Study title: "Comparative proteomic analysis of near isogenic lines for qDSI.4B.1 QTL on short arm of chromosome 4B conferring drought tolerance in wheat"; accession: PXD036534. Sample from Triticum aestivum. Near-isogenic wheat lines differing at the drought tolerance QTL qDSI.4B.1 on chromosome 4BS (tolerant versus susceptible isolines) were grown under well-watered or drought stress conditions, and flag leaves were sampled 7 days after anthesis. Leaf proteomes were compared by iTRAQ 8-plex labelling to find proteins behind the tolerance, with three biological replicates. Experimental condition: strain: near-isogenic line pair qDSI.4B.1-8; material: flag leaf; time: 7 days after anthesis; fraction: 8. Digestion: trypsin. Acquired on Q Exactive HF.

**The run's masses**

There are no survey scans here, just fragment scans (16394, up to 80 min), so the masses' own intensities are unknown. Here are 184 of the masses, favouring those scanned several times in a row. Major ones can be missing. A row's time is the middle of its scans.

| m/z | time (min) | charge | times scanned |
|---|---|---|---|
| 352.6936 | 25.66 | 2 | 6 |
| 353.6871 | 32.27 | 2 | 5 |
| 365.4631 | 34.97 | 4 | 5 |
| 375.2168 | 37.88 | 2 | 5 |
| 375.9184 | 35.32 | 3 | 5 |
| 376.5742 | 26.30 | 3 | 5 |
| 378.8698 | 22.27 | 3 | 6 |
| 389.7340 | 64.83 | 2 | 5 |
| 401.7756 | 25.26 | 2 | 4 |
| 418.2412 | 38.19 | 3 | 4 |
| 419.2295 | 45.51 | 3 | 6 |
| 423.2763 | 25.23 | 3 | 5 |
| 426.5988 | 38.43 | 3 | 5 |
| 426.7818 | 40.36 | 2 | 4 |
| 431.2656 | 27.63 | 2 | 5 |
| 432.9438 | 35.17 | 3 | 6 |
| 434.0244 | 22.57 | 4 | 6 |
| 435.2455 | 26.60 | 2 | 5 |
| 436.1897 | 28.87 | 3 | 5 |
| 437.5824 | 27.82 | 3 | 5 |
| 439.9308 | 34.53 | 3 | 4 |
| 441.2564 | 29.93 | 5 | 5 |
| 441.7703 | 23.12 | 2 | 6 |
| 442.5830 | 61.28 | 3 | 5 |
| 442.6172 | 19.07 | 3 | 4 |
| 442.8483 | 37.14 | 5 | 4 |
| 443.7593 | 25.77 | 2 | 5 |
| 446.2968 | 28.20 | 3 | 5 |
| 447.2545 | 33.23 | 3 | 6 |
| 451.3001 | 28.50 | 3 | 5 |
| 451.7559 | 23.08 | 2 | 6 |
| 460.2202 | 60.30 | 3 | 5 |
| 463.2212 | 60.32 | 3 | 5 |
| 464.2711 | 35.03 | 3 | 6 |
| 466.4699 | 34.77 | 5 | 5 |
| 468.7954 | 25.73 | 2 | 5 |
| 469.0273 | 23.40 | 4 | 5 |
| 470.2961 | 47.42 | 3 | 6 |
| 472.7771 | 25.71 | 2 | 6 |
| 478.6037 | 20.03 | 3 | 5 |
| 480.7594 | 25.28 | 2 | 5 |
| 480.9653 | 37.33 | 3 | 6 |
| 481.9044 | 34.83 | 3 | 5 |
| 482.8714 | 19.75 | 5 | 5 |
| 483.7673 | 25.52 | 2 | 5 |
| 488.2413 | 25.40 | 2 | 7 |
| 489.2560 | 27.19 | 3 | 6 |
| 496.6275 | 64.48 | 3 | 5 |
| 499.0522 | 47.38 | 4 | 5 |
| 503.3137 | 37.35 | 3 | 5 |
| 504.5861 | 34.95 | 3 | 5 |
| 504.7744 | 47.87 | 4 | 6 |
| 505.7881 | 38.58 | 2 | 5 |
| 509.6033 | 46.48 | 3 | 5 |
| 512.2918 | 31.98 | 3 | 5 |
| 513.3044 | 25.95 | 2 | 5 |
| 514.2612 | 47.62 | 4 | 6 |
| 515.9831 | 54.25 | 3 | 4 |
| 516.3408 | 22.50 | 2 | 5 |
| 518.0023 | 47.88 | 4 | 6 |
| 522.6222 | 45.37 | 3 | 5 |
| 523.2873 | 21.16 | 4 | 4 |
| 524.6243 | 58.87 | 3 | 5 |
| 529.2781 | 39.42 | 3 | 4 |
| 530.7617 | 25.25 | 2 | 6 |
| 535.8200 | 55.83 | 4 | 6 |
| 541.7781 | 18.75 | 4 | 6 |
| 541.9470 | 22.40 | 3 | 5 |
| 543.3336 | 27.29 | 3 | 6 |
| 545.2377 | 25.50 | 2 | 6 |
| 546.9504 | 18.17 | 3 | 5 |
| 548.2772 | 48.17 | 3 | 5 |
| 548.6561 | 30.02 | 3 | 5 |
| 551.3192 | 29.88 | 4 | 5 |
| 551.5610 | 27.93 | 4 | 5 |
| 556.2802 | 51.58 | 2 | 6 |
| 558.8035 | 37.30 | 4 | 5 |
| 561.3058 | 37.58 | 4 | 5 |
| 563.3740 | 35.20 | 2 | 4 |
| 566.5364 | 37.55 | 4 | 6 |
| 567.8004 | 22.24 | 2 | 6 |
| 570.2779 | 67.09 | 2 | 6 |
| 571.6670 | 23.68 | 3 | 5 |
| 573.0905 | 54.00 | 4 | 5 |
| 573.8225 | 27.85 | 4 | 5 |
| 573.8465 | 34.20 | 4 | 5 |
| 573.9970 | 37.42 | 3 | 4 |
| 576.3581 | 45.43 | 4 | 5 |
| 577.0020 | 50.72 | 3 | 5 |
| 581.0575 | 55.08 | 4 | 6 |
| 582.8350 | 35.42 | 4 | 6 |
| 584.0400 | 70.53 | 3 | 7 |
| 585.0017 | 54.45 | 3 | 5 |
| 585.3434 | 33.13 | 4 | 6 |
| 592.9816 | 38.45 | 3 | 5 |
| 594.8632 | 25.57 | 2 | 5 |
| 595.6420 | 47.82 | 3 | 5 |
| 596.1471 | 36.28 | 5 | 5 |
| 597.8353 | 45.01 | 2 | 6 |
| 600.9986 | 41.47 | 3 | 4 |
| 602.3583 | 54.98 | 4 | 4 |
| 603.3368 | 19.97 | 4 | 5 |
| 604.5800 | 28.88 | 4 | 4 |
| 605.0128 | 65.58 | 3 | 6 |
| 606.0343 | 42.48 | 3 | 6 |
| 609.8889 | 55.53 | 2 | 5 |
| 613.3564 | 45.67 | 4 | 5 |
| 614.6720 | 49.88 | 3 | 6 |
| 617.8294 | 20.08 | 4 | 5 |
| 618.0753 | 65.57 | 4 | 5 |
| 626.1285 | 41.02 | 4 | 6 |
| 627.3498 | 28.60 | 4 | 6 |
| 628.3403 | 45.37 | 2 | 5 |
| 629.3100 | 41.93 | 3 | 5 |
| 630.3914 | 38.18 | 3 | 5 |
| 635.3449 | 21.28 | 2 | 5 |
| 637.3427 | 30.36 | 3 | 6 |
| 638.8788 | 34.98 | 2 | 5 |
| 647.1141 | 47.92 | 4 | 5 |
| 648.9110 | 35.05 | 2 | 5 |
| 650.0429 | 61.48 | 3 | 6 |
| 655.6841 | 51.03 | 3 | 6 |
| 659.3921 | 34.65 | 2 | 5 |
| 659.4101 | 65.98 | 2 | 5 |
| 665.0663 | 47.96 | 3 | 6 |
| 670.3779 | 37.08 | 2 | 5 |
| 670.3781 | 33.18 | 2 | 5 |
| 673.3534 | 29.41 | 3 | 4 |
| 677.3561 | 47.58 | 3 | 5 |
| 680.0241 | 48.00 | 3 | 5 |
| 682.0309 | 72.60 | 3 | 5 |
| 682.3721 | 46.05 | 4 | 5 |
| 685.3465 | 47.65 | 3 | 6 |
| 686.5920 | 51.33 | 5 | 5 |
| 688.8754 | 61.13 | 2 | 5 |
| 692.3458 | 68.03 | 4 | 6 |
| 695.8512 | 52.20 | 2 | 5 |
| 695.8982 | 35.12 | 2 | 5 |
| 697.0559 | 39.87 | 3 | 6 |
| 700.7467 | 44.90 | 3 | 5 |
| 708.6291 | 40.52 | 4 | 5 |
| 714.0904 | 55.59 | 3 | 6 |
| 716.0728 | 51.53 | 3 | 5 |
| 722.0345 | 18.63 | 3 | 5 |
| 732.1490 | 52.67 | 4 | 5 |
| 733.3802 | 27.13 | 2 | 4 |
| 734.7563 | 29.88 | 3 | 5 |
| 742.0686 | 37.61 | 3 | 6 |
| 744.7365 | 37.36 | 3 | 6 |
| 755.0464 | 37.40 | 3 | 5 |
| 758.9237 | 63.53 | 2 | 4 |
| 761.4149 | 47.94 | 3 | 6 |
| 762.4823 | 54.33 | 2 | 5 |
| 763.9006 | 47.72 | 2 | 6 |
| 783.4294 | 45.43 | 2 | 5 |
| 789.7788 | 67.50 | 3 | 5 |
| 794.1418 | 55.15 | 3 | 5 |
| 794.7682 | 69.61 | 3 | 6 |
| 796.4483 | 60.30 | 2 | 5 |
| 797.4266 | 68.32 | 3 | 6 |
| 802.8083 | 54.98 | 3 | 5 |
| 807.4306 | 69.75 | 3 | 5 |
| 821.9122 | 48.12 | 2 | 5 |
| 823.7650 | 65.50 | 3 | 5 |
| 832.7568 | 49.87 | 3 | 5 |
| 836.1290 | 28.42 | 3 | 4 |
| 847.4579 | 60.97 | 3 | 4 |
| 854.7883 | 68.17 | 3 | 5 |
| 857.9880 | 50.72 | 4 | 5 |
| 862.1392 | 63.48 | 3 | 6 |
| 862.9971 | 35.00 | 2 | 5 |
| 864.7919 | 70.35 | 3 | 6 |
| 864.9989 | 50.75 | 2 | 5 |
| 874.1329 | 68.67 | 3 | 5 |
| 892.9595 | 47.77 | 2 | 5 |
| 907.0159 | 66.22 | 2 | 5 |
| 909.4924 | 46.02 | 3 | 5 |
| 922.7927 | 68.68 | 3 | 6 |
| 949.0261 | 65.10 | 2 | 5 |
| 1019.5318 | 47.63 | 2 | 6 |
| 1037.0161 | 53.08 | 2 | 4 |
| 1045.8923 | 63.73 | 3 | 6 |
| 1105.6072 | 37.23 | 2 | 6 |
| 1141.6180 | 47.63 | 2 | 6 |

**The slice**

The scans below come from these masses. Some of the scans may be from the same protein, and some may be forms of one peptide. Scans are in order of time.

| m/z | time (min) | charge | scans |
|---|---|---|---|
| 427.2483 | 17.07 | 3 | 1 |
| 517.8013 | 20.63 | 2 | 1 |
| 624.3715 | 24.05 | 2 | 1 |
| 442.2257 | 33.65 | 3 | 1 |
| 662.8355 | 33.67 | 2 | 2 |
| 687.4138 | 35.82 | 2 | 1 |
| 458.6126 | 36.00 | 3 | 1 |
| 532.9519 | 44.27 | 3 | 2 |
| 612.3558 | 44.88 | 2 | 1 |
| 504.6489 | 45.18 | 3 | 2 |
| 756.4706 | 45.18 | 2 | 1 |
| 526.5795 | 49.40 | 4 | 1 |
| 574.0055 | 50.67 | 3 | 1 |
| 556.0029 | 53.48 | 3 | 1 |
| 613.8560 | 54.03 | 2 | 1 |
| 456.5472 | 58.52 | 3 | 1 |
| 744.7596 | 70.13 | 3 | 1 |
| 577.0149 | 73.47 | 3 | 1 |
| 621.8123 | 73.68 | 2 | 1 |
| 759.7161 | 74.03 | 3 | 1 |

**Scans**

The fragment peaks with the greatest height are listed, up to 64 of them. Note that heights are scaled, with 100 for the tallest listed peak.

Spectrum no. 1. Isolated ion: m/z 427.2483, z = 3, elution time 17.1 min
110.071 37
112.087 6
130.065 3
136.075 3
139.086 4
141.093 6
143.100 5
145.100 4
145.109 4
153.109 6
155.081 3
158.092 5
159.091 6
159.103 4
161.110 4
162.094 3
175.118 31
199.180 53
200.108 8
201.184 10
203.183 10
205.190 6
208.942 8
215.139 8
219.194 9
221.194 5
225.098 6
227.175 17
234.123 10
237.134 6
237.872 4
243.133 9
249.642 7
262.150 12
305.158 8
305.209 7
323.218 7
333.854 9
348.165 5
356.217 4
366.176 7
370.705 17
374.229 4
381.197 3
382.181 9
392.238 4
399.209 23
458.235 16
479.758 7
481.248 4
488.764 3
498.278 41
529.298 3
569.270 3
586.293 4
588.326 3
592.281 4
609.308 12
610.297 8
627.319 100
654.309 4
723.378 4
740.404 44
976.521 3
Top hit: no reliable match

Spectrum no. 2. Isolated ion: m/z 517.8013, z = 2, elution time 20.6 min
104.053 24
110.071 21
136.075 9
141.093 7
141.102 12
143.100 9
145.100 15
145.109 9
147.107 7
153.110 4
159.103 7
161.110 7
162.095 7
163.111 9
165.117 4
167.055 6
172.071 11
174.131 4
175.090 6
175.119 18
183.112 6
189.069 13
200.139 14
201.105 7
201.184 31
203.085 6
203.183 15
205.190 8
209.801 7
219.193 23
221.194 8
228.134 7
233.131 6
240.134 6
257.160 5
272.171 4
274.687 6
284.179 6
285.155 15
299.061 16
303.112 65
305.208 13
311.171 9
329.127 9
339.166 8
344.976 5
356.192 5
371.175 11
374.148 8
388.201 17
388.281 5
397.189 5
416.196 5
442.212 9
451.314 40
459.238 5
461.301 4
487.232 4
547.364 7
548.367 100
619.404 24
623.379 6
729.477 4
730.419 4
Top hit: MGNIAPK(itraq8)
Match confidence: 0.90
What each peak is: 104.053 [immonium M], 189.069 [b2], 285.155 [int GNI], 303.112 [b3], 356.192 [int GNIA], 388.201 [a4], 416.196 [b4], 451.314 [y1], 459.238 [a5], 487.232 [b5], 548.367 [y2], 619.404 [y3]

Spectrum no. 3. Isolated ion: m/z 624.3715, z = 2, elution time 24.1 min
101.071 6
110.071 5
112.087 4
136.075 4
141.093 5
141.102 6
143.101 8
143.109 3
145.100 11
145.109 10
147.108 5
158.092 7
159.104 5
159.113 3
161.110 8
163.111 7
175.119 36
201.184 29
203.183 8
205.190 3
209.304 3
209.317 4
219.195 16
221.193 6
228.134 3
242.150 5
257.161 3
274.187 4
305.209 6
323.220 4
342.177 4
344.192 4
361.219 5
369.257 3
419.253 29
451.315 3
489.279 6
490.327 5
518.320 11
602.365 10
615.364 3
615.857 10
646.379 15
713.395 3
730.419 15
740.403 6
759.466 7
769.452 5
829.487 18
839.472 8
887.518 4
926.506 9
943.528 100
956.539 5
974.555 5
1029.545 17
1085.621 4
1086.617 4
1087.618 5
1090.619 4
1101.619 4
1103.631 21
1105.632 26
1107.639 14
Top hit: (itraq8)-NVQLQSVR
Match confidence: 0.99
What each peak is: 101.071 [immonium Q], 112.087 [immonium R-NH3], 158.092 [y1-NH3], 175.119 [y1], 257.161 [y2-NH3], 274.187 [y2], 305.209 [tag ion], 344.192 [y3-NH3], 361.219 [y3], 419.253 [b1], 489.279 [y4], 490.327 [a2], 518.320 [b2], 602.365 [y5], 615.364 [precursor-H2O^2], 615.857 [precursor-NH3^2], 646.379 [b3], 713.395 [y6-NH3], 730.419 [y6], 759.466 [b4], 829.487 [y7], 887.518 [b5], 956.539 [b6-H2O], 974.555 [b6]

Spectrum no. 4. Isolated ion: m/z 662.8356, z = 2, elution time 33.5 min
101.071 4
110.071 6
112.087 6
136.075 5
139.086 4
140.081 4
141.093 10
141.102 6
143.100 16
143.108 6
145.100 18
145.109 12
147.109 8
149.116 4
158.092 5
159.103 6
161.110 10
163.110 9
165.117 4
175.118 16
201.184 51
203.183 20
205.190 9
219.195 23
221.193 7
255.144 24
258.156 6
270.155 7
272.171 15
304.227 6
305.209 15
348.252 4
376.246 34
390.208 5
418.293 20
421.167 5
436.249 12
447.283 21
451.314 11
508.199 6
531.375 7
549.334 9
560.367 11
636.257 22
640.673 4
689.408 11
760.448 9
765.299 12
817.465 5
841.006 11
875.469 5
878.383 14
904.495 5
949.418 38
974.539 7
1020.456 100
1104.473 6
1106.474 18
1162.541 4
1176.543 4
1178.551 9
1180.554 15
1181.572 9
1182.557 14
Top hit: (itraq8)-AALEQSC(mmts)PR
Match confidence: 0.99
What each peak is: 101.071 [immonium Q], 112.087 [immonium R-NH3], 158.092 [y1-NH3], 175.118 [y1], 255.144 [y2-NH3], 272.171 [y2], 305.209 [tag ion], 348.252 [a1], 376.246 [b1], 421.167 [y3], 447.283 [b2], 508.199 [y4], 560.367 [b3], 636.257 [y5], 689.408 [b4], 765.299 [y6], 817.465 [b5], 878.383 [y7], 904.495 [b6], 949.418 [y8]

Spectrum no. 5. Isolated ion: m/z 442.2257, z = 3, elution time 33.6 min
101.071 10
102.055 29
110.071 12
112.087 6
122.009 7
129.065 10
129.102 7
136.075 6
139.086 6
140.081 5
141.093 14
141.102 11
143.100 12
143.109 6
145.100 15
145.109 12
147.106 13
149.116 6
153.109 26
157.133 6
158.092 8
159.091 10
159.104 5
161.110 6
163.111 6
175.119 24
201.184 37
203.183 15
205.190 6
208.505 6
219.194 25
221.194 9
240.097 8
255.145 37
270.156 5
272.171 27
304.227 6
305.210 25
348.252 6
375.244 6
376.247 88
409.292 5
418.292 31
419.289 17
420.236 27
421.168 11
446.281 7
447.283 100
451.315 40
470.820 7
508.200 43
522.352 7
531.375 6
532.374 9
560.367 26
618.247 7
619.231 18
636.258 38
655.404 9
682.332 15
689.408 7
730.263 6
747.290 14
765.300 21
Same neutral mass as scan 4, in a different charge state and at about the same time. Recurring here: scan 4's b3, b4, y1, y2, y3, y4, y5 and y6.
Top hit: (itraq8)-AALEQSC(mmts)PR
Match confidence: 0.99
What each peak is: 101.071 [immonium Q], 102.055 [immonium E], 112.087 [immonium R-NH3], 158.092 [y1-NH3], 175.119 [y1], 255.145 [y2-NH3], 272.171 [y2], 305.210 [tag ion], 348.252 [a1], 376.247 [b1], 419.289 [a2], 421.168 [y3], 447.283 [b2], 508.200 [y4], 532.374 [a3], 560.367 [b3], 618.247 [y5-H2O], 619.231 [y5-NH3], 636.258 [y5], 689.408 [b4], 747.290 [y6-H2O], 765.300 [y6]

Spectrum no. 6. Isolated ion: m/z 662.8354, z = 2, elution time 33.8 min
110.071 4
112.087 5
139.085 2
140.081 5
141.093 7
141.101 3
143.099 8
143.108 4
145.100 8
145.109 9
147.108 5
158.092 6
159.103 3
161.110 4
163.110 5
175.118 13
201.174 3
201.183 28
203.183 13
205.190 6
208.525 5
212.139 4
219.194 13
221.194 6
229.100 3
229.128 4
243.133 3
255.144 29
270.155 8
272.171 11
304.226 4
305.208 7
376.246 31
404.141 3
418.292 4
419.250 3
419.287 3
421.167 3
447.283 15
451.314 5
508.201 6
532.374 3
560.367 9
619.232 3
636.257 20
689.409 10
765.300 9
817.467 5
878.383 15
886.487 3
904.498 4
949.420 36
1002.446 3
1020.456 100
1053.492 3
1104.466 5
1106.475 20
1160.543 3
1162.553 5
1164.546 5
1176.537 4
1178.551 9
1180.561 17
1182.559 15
Same precursor as scan 4 and at about the same time. Shared peaks include that scan's y1, y2, y3, y4, y5, y6, y7 and y8.
Top hit: (itraq8)-AALEQSC(mmts)PR
Match confidence: 0.99
What each peak is: 112.087 [immonium R-NH3], 158.092 [y1-NH3], 175.118 [y1], 255.144 [y2-NH3], 272.171 [y2], 376.246 [b1], 404.141 [y3-NH3], 419.287 [a2], 421.167 [y3], 447.283 [b2], 508.201 [y4], 532.374 [a3], 560.367 [b3], 619.232 [y5-NH3], 636.257 [y5], 689.409 [b4], 765.300 [y6], 817.467 [b5], 878.383 [y7], 886.487 [b6-H2O], 904.498 [b6], 949.420 [y8], 1053.492 [b7]

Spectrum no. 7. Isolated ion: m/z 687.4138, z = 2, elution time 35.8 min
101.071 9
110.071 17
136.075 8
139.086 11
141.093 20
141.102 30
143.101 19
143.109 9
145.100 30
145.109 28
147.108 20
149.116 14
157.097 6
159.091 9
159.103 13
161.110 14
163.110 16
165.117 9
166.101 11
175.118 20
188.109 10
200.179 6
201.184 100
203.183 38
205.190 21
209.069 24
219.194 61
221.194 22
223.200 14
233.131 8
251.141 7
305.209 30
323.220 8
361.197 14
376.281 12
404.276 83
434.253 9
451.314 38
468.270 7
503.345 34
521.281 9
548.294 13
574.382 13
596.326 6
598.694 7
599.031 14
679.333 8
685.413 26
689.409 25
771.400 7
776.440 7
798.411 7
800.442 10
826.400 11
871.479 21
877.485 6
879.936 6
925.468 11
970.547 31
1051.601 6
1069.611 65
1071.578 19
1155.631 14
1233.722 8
Top hit: (itraq8)-VVADSFK(itraq8)
Match confidence: 0.99
What each peak is: 305.209 [tag ion], 376.281 [a1], 404.276 [b1], 451.314 [y1], 503.345 [b2], 574.382 [b3], 685.413 [y3], 689.409 [b4], 776.440 [b5], 800.442 [y4], 871.479 [y5], 970.547 [y6]

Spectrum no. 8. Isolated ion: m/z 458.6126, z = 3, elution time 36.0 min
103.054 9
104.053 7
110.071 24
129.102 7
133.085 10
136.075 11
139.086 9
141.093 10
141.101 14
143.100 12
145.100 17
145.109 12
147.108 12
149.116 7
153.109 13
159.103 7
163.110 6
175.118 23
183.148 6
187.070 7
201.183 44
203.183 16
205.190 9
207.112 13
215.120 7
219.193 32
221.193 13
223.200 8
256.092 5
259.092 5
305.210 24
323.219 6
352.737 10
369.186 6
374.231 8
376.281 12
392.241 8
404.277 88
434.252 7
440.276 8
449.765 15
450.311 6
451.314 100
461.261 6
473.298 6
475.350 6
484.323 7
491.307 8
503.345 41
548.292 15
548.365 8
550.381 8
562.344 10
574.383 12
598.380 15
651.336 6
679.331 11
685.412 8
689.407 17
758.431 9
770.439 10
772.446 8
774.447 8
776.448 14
Same neutral mass as scan 7, at another charge and at about the same time. Recurring here: that scan's b1, b2, b3, b4, y1 and y3.
Top hit: (itraq8)-VVADSFK(itraq8)
Match confidence: 0.99
What each peak is: 305.210 [tag ion], 376.281 [a1], 404.277 [b1], 451.314 [y1], 475.350 [a2], 503.345 [b2], 574.383 [b3], 598.380 [y2], 685.412 [y3], 689.407 [b4], 758.431 [b5-H2O]

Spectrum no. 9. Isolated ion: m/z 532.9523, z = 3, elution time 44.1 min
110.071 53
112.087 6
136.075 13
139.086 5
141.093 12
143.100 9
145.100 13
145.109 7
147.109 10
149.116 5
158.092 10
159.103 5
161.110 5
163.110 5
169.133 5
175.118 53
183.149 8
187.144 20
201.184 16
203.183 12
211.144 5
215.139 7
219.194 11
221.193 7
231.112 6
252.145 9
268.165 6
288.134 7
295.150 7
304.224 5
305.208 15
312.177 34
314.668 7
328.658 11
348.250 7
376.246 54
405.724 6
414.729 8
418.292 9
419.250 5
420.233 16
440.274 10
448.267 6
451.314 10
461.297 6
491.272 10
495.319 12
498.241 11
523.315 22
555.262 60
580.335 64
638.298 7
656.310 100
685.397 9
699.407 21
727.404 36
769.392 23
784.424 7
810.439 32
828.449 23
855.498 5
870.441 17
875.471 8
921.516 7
Top hit: (itraq8)-AFGFTITGGEHR
Match confidence: 0.99
What each peak is: 110.071 [immonium H], 112.087 [immonium R-NH3], 158.092 [y1-NH3], 175.118 [y1], 187.144 [int TI-CO], 215.139 [int TI], 295.150 [y2-NH3], 312.177 [y2], 328.658 [y6^2], 348.250 [a1], 376.246 [b1], 495.319 [a2], 498.241 [y4], 523.315 [b2], 555.262 [y5], 580.335 [b3], 638.298 [y6-H2O], 656.310 [y6], 699.407 [a4], 727.404 [b4], 769.392 [y7], 810.439 [b5-H2O], 828.449 [b5], 870.441 [y8]

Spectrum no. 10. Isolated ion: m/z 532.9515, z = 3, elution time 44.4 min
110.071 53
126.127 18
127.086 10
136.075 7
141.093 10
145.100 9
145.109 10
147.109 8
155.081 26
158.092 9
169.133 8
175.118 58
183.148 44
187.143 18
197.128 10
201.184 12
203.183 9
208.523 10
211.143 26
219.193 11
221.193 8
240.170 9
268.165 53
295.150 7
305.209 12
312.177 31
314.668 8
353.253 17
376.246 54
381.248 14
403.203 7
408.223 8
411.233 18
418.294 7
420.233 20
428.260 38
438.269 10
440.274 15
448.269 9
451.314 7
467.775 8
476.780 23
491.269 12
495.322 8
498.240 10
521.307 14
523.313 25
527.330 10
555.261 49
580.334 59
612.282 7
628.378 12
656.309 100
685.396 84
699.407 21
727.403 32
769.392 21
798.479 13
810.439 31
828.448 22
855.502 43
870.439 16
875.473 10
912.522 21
The same precursor as scan 9 and at about the same time. Recurring here: scan 9's b5, y1, y2, y4, y5, y6, y7 and y8.
Top hit: (itraq8)-AFGFTITGGEHR
Match confidence: 0.99
What each peak is: 110.071 [immonium H], 158.092 [y1-NH3], 175.118 [y1], 295.150 [y2-NH3], 305.209 [tag ion], 312.177 [y2], 376.246 [b1], 495.322 [a2], 498.240 [y4], 523.313 [b2], 555.261 [y5], 580.334 [b3], 656.309 [y6], 699.407 [a4], 727.403 [b4], 769.392 [y7], 810.439 [b5-H2O], 828.448 [b5], 870.439 [y8]

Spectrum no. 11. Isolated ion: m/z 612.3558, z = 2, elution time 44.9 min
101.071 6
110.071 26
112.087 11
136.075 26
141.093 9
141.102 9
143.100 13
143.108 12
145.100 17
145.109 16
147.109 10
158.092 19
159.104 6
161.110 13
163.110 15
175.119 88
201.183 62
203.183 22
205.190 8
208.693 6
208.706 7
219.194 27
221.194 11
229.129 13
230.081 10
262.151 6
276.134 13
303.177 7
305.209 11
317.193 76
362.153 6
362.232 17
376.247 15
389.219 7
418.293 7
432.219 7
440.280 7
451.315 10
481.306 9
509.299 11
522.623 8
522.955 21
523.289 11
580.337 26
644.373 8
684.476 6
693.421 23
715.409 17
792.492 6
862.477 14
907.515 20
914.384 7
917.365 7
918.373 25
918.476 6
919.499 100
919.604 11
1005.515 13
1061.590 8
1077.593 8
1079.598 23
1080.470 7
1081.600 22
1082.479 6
Top hit: (itraq8)-GFALVDAAR
Match confidence: 0.99
What each peak is: 112.087 [immonium R-NH3], 158.092 [y1-NH3], 175.119 [y1], 229.129 [y2-NH3], 305.209 [tag ion], 317.193 [y3], 362.232 [b1], 432.219 [y4], 481.306 [a2], 509.299 [b2], 580.337 [b3], 644.373 [y6], 693.421 [b4], 715.409 [y7], 792.492 [b5], 862.477 [y8], 907.515 [b6]

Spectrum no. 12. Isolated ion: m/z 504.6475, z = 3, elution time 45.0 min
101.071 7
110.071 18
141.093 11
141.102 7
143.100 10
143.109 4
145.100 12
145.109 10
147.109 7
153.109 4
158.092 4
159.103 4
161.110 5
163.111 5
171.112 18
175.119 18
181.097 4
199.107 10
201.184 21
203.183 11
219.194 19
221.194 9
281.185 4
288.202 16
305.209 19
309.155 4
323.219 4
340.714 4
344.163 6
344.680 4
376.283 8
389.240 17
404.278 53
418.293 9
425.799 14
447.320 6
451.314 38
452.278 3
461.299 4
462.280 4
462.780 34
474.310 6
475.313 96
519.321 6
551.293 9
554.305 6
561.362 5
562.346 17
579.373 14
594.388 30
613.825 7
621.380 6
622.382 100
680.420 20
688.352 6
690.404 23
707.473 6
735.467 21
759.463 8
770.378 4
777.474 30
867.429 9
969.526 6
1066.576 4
Top hit: (itraq8)-VAFIPTQK(itraq8)
Match confidence: 0.90
What each peak is: 101.071 [immonium Q], 171.112 [int PT-CO], 181.097 [int PT-H2O], 199.107 [int PT], 305.209 [tag ion], 340.714 [y3^2], 376.283 [a1], 389.240 [y4^2], 404.278 [b1], 447.320 [a2], 451.314 [y1], 475.313 [b2], 561.362 [y2-H2O], 562.346 [y2-NH3], 579.373 [y2], 594.388 [a3], 622.382 [b3], 680.420 [y3], 707.473 [a4], 735.467 [b4], 759.463 [y4-H2O], 777.474 [y4]
Further peaks fit a co-eluting peptide: (itraq8)-LK(itraq8)VPPALHQFTR/4 at m/z 504.56, with 175.119 [y1], 551.293 [y4], 688.352 [y5], 969.526 [y8], 1066.576 [y9]

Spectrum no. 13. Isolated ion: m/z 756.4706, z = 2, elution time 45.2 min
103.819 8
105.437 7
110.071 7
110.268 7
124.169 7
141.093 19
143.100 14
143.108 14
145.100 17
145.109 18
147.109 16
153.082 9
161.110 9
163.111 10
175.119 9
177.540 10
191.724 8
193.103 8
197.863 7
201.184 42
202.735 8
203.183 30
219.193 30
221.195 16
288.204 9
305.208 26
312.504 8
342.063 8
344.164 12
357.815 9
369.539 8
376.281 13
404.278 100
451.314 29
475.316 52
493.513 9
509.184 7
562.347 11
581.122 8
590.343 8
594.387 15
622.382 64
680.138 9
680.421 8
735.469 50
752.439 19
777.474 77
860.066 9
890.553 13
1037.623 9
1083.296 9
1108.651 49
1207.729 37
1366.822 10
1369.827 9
Same neutral mass as scan 12, in a different charge state and at about the same time. Recurring here: that scan's b1, b2, b3, b4, y1, y3 and y4.
Top hit: (itraq8)-VAFIPTQK(itraq8)
Match confidence: 0.99
What each peak is: 305.208 [tag ion], 376.281 [a1], 404.278 [b1], 451.314 [y1], 475.316 [b2], 562.347 [y2-NH3], 594.387 [a3], 622.382 [b3], 680.421 [y3], 735.469 [b4], 777.474 [y4], 890.553 [y5], 1037.623 [y6], 1108.651 [y7]

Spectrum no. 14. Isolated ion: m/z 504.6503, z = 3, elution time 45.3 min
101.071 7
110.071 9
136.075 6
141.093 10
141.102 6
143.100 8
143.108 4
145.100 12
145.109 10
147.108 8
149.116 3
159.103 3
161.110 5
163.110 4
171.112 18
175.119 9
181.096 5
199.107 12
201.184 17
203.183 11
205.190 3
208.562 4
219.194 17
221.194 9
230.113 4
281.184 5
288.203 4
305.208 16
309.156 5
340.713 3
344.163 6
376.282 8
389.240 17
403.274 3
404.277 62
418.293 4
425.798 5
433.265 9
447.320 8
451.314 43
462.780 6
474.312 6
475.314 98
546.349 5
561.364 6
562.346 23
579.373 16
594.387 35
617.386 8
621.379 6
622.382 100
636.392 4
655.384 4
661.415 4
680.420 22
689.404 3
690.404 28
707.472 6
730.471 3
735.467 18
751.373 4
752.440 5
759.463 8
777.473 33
The same neutral mass as scan 13, in a different charge state and at about the same time. Recurring here: scan 13's b1, b2, b3, b4, y1, y3 and y4.
Top hit: (itraq8)-VAFIPTQK(itraq8)
Match confidence: 0.99
What each peak is: 101.071 [immonium Q], 171.112 [int PT-CO], 181.096 [int PT-H2O], 199.107 [int PT], 230.113 [int TQ], 305.208 [tag ion], 340.713 [y3^2], 376.282 [a1], 389.240 [y4^2], 404.277 [b1], 447.320 [a2], 451.314 [y1], 475.314 [b2], 561.364 [y2-H2O], 562.346 [y2-NH3], 579.373 [y2], 594.387 [a3], 622.382 [b3], 680.420 [y3], 707.472 [a4], 735.467 [b4], 759.463 [y4-H2O], 777.473 [y4]

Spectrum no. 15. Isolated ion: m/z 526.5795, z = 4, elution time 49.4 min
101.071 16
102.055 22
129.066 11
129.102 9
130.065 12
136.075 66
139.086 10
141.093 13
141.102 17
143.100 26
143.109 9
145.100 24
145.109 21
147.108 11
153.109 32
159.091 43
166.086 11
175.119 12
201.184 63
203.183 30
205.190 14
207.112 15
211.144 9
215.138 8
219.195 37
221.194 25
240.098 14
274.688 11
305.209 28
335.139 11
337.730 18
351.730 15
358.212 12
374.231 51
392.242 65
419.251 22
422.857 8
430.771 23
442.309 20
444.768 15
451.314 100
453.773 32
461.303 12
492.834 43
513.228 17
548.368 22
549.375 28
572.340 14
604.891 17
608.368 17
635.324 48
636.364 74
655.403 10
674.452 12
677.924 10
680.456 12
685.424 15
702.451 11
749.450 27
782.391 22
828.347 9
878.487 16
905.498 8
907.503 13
Top hit: (itraq8)-SPFLEQLTK(itraq8)K(itraq8)
Match confidence: 0.99
What each peak is: 101.071 [immonium Q], 102.055 [immonium E], 305.209 [tag ion], 358.212 [int PFL], 392.242 [b1], 442.309 [y2^2], 451.314 [y1], 461.303 [a2], 492.834 [y3^2], 549.375 [y4^2], 604.891 [y5-NH3^2], 608.368 [a3], 636.364 [b3], 677.924 [y6^2], 749.450 [b4], 878.487 [b5]

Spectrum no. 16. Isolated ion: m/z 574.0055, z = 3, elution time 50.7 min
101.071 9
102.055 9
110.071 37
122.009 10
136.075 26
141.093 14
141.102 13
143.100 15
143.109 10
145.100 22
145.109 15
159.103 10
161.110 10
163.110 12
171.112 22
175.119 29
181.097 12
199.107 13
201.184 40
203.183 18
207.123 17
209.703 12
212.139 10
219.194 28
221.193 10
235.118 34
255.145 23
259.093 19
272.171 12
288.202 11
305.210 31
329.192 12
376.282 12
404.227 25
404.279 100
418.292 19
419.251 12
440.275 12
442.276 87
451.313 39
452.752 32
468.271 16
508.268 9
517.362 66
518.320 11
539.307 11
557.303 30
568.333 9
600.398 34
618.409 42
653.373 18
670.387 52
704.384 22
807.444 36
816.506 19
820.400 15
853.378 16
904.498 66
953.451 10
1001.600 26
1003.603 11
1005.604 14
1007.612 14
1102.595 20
Top hit: (itraq8)-VLTPTPHLDLGPR
Match confidence: 0.99
What each peak is: 110.071 [immonium H], 171.112 [int LG], 175.119 [y1], 181.097 [int TP-H2O], 199.107 [int TP], 207.123 [int PH-CO], 235.118 [int PH], 255.145 [y2-NH3], 272.171 [y2], 305.210 [tag ion], 329.192 [y3], 376.282 [a1], 404.227 [y7^2], 404.279 [b1], 442.276 [y4], 452.752 [y8^2], 517.362 [b2], 557.303 [y5], 568.333 [precursor-NH3^3], 600.398 [b3-H2O], 618.409 [b3], 670.387 [y6], 807.444 [y7], 816.506 [b5], 904.498 [y8], 1102.595 [y10]

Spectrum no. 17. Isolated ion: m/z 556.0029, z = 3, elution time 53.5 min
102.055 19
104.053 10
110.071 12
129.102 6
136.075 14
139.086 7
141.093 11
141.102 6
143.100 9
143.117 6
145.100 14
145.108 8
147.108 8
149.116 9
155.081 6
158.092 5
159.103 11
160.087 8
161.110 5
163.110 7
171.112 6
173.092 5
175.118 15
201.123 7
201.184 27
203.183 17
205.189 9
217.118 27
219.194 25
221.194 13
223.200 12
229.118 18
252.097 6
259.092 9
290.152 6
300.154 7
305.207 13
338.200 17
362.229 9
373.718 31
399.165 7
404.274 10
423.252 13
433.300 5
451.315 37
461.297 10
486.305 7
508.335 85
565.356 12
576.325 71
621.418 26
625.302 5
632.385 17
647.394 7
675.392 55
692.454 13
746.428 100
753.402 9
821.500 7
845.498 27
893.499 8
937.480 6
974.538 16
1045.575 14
Top hit: (itraq8)-GVDVAVEALGK(itraq8)
Match confidence: 0.99
What each peak is: 102.055 [immonium E], 143.117 [int VA-CO], 171.112 [int VA], 201.123 [int VE-CO], 229.118 [int VE], 300.154 [int AVE], 362.229 [b1], 433.300 [a2], 451.315 [y1], 461.297 [b2], 508.335 [y2], 576.325 [b3], 621.418 [y3], 647.394 [a4], 675.392 [b4], 692.454 [y4], 746.428 [b5], 821.500 [y5], 845.498 [b6], 974.538 [b7], 1045.575 [b8]

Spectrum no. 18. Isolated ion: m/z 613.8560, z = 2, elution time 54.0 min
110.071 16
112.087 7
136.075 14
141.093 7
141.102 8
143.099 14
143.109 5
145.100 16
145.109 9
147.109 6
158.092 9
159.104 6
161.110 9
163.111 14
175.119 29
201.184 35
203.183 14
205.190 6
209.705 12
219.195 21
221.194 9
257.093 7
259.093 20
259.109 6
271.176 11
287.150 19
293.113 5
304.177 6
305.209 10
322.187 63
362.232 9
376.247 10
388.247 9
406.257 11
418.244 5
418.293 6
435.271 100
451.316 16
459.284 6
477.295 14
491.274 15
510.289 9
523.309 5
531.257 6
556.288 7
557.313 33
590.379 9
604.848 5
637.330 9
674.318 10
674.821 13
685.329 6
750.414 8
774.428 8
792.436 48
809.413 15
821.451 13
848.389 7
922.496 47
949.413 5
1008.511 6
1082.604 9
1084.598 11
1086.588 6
Top hit: (itraq8)-TAISDFRL
Match confidence: 0.60
What each peak is: 112.087 [immonium R-NH3], 271.176 [y2-NH3], 305.209 [tag ion], 406.257 [b1], 418.244 [y3-NH3], 435.271 [y3], 459.284 [b2-H2O], 477.295 [b2], 590.379 [b3], 604.848 [precursor-H2O^2], 637.330 [y5], 750.414 [y6], 774.428 [b5-H2O], 792.436 [b5], 821.451 [y7]

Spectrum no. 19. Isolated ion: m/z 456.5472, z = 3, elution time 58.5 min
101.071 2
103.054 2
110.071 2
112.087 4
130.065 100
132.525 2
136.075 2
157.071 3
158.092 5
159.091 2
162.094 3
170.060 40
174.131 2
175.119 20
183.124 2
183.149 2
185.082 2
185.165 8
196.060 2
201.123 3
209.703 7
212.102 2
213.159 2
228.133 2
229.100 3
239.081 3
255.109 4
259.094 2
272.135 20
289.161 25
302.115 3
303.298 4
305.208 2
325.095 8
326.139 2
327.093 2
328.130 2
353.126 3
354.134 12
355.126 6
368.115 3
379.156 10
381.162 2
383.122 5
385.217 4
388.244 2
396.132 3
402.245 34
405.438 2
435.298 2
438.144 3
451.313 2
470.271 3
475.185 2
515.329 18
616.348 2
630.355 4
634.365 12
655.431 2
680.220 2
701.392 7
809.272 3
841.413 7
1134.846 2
Top hit: unassigned

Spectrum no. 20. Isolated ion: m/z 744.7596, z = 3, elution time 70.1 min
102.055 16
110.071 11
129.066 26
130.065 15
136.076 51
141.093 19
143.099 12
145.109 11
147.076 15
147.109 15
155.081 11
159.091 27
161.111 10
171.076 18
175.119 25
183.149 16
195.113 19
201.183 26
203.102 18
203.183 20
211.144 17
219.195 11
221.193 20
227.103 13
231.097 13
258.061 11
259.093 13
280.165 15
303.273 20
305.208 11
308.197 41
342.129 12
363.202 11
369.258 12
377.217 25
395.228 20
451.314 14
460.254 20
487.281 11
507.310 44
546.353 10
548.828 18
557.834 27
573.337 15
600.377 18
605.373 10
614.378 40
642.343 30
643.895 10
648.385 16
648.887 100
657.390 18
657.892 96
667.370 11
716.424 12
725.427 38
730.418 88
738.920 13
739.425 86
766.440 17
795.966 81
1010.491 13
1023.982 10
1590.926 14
Top hit: no reliable match

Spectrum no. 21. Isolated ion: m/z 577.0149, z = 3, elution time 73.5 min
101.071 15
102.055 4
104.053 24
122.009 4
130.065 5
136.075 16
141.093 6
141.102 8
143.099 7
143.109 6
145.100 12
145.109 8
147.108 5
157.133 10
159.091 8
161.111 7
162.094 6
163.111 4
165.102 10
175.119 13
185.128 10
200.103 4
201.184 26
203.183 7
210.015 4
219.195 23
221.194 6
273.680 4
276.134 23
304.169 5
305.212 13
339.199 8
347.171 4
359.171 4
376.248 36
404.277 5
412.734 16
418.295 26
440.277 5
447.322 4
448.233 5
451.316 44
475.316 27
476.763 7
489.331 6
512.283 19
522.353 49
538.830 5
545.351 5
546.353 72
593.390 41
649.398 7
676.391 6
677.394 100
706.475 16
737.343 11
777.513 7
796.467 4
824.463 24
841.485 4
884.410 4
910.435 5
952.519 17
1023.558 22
Top hit: (itraq8)-AVAMFQALAAK(itraq8)
Match confidence: 0.99
What each peak is: 101.071 [immonium Q], 104.053 [immonium M], 157.133 [int AL-CO], 185.128 [int AL], 200.103 [int QA], 276.134 [int FQ], 305.212 [tag ion], 347.171 [int FQA], 376.248 [b1], 447.322 [a2], 451.316 [y1], 475.316 [b2], 522.353 [y2], 546.353 [b3], 593.390 [y3], 649.398 [a4], 677.394 [b4], 706.475 [y4], 777.513 [y5], 796.467 [a5], 824.463 [b5], 952.519 [b6], 1023.558 [b7]

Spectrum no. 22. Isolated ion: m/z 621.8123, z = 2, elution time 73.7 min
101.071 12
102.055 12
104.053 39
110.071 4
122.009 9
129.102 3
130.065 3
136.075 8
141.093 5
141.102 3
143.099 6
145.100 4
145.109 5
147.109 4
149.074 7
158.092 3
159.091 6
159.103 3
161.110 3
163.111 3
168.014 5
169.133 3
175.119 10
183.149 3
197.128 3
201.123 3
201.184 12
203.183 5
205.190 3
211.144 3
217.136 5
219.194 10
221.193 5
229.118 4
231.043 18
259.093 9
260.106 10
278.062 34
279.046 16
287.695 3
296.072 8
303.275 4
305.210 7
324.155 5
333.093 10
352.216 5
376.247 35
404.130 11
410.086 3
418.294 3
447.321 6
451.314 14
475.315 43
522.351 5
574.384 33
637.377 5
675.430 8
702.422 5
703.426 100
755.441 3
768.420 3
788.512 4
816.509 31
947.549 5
Top hit: (itraq8)-AVVEIMQC(mmts)
Match confidence: 0.99
What each peak is: 101.071 [immonium Q], 102.055 [immonium E], 104.053 [immonium M], 168.014 [y1], 201.123 [int VE-CO], 229.118 [int VE], 260.106 [int MQ], 278.062 [y2-H2O], 279.046 [y2-NH3], 296.072 [y2], 305.210 [tag ion], 376.247 [b1], 410.086 [y3-NH3], 447.321 [a2], 475.315 [b2], 574.384 [b3], 675.430 [a4], 703.426 [b4], 788.512 [a5], 816.509 [b5], 947.549 [b6]

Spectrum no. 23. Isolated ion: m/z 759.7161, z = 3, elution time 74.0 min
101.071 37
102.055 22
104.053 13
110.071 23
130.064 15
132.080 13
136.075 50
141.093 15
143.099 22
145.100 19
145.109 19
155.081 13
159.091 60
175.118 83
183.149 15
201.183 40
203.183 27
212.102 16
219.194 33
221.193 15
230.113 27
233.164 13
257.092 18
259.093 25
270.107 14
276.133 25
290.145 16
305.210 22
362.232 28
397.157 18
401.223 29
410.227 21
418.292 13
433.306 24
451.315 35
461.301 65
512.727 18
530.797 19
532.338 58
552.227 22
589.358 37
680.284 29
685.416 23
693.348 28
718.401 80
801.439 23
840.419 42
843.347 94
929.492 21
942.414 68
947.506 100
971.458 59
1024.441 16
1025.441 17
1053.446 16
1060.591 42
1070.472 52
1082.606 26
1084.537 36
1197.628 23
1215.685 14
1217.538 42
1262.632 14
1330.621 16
Top hit: (itraq8)-GVAGETQLFQVYQC(mmts)IDR
Match confidence: 0.99
What each peak is: 101.071 [immonium Q], 102.055 [immonium E], 136.075 [immonium Y], 175.118 [y1], 212.102 [int TQ-H2O], 230.113 [int TQ], 276.133 [int FQ], 290.145 [y2], 305.210 [tag ion], 362.232 [b1], 433.306 [a2], 461.301 [b2], 532.338 [b3], 552.227 [y4], 589.358 [b4], 680.284 [y5], 718.401 [b5], 801.439 [b6-H2O], 843.347 [y6], 929.492 [b7-H2O], 942.414 [y7], 947.506 [b7], 1053.446 [y8-NH3], 1060.591 [b8], 1070.472 [y8], 1217.538 [y9], 1330.621 [y10]

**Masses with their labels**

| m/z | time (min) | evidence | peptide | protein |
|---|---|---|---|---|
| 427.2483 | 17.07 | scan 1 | unknown | - |
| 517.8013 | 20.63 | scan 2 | MGNIAPK(itraq8) | Peroxidase (A0A9R1M8V5) |
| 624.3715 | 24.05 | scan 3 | (itraq8)-NVQLQSVR | PsbP C-terminal domain-containing protein (A0A9R1KHK8) |
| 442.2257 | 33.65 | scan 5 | (itraq8)-AALEQSC(mmts)PR | Peroxidase (A0A9R1M8V5) |
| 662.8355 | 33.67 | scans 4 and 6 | (itraq8)-AALEQSC(mmts)PR | Peroxidase (A0A9R1M8V5) |
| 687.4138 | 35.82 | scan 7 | (itraq8)-VVADSFK(itraq8) | PsbP C-terminal domain-containing protein (A0A9R1KHK8) |
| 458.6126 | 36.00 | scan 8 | (itraq8)-VVADSFK(itraq8) | PsbP C-terminal domain-containing protein (A0A9R1KHK8) |
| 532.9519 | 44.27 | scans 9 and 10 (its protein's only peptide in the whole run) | (itraq8)-AFGFTITGGEHR | Uncharacterized protein (A0A3B5YX52) (rests on one peptide) |
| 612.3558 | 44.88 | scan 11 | (itraq8)-GFALVDAAR | Peroxidase (A0A9R1M8V5) |
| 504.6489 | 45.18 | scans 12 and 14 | (itraq8)-VAFIPTQK(itraq8) | PsbP C-terminal domain-containing protein (A0A9R1KHK8) |
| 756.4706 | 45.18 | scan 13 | (itraq8)-VAFIPTQK(itraq8) | PsbP C-terminal domain-containing protein (A0A9R1KHK8) |
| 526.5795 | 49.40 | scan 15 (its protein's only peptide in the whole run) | (itraq8)-SPFLEQLTK(itraq8)K(itraq8) | Endoplasmin homolog (A0A3B6TYS2) (rests on one peptide) |
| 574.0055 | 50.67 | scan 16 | (itraq8)-VLTPTPHLDLGPR | FAD dependent oxidoreductase domain-containing protein (A0A9R1KMK5) |
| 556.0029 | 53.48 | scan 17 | (itraq8)-GVDVAVEALGK(itraq8) | Enoyl reductase (ER) domain-containing protein (A0A3B6SI63) |
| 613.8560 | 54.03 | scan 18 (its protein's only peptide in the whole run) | (itraq8)-TAISDFRL (uncertain) | Fe2OG dioxygenase domain-containing protein (A0A9R1E8L6), if the peptide is right (rests on one peptide) |
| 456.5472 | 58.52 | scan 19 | unknown | - |
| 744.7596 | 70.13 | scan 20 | unknown | - |
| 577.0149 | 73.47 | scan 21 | (itraq8)-AVAMFQALAAK(itraq8) | FAD dependent oxidoreductase domain-containing protein (A0A9R1KMK5) |
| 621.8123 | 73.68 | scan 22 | (itraq8)-AVVEIMQC(mmts) | Enoyl reductase (ER) domain-containing protein (A0A3B6SI63) |
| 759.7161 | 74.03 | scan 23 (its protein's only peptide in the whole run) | (itraq8)-GVAGETQLFQVYQC(mmts)IDR | Uncharacterized protein (A0A9R1EQG6) (rests on one peptide) |

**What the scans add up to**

- Scans 2, 4, 5, 6 and 11: 3 peptides of Peroxidase (CFC21_103635, A0A9R1M8V5). These scans cover residues 104-121 and 306-312 of its 355 residues.
- Scans 3, 7, 8, 12, 13 and 14: 3 peptides of PsbP C-terminal domain-containing protein (CFC21_062076, A0A9R1KHK8). These scans cover residues 111-126 and 217-223 of its 229 residues.
- Scans 16 and 21: 2 peptides of FAD dependent oxidoreductase domain-containing protein (CFC21_066499, A0A9R1KMK5). These scans cover residues 131-143 and 196-206 of its 454 residues.
- Scans 17 and 22: 2 peptides of Enoyl reductase (ER) domain-containing protein (LOC123156878, A0A3B6SI63). These scans cover residues 300-310 and 408-415 of its 415 residues.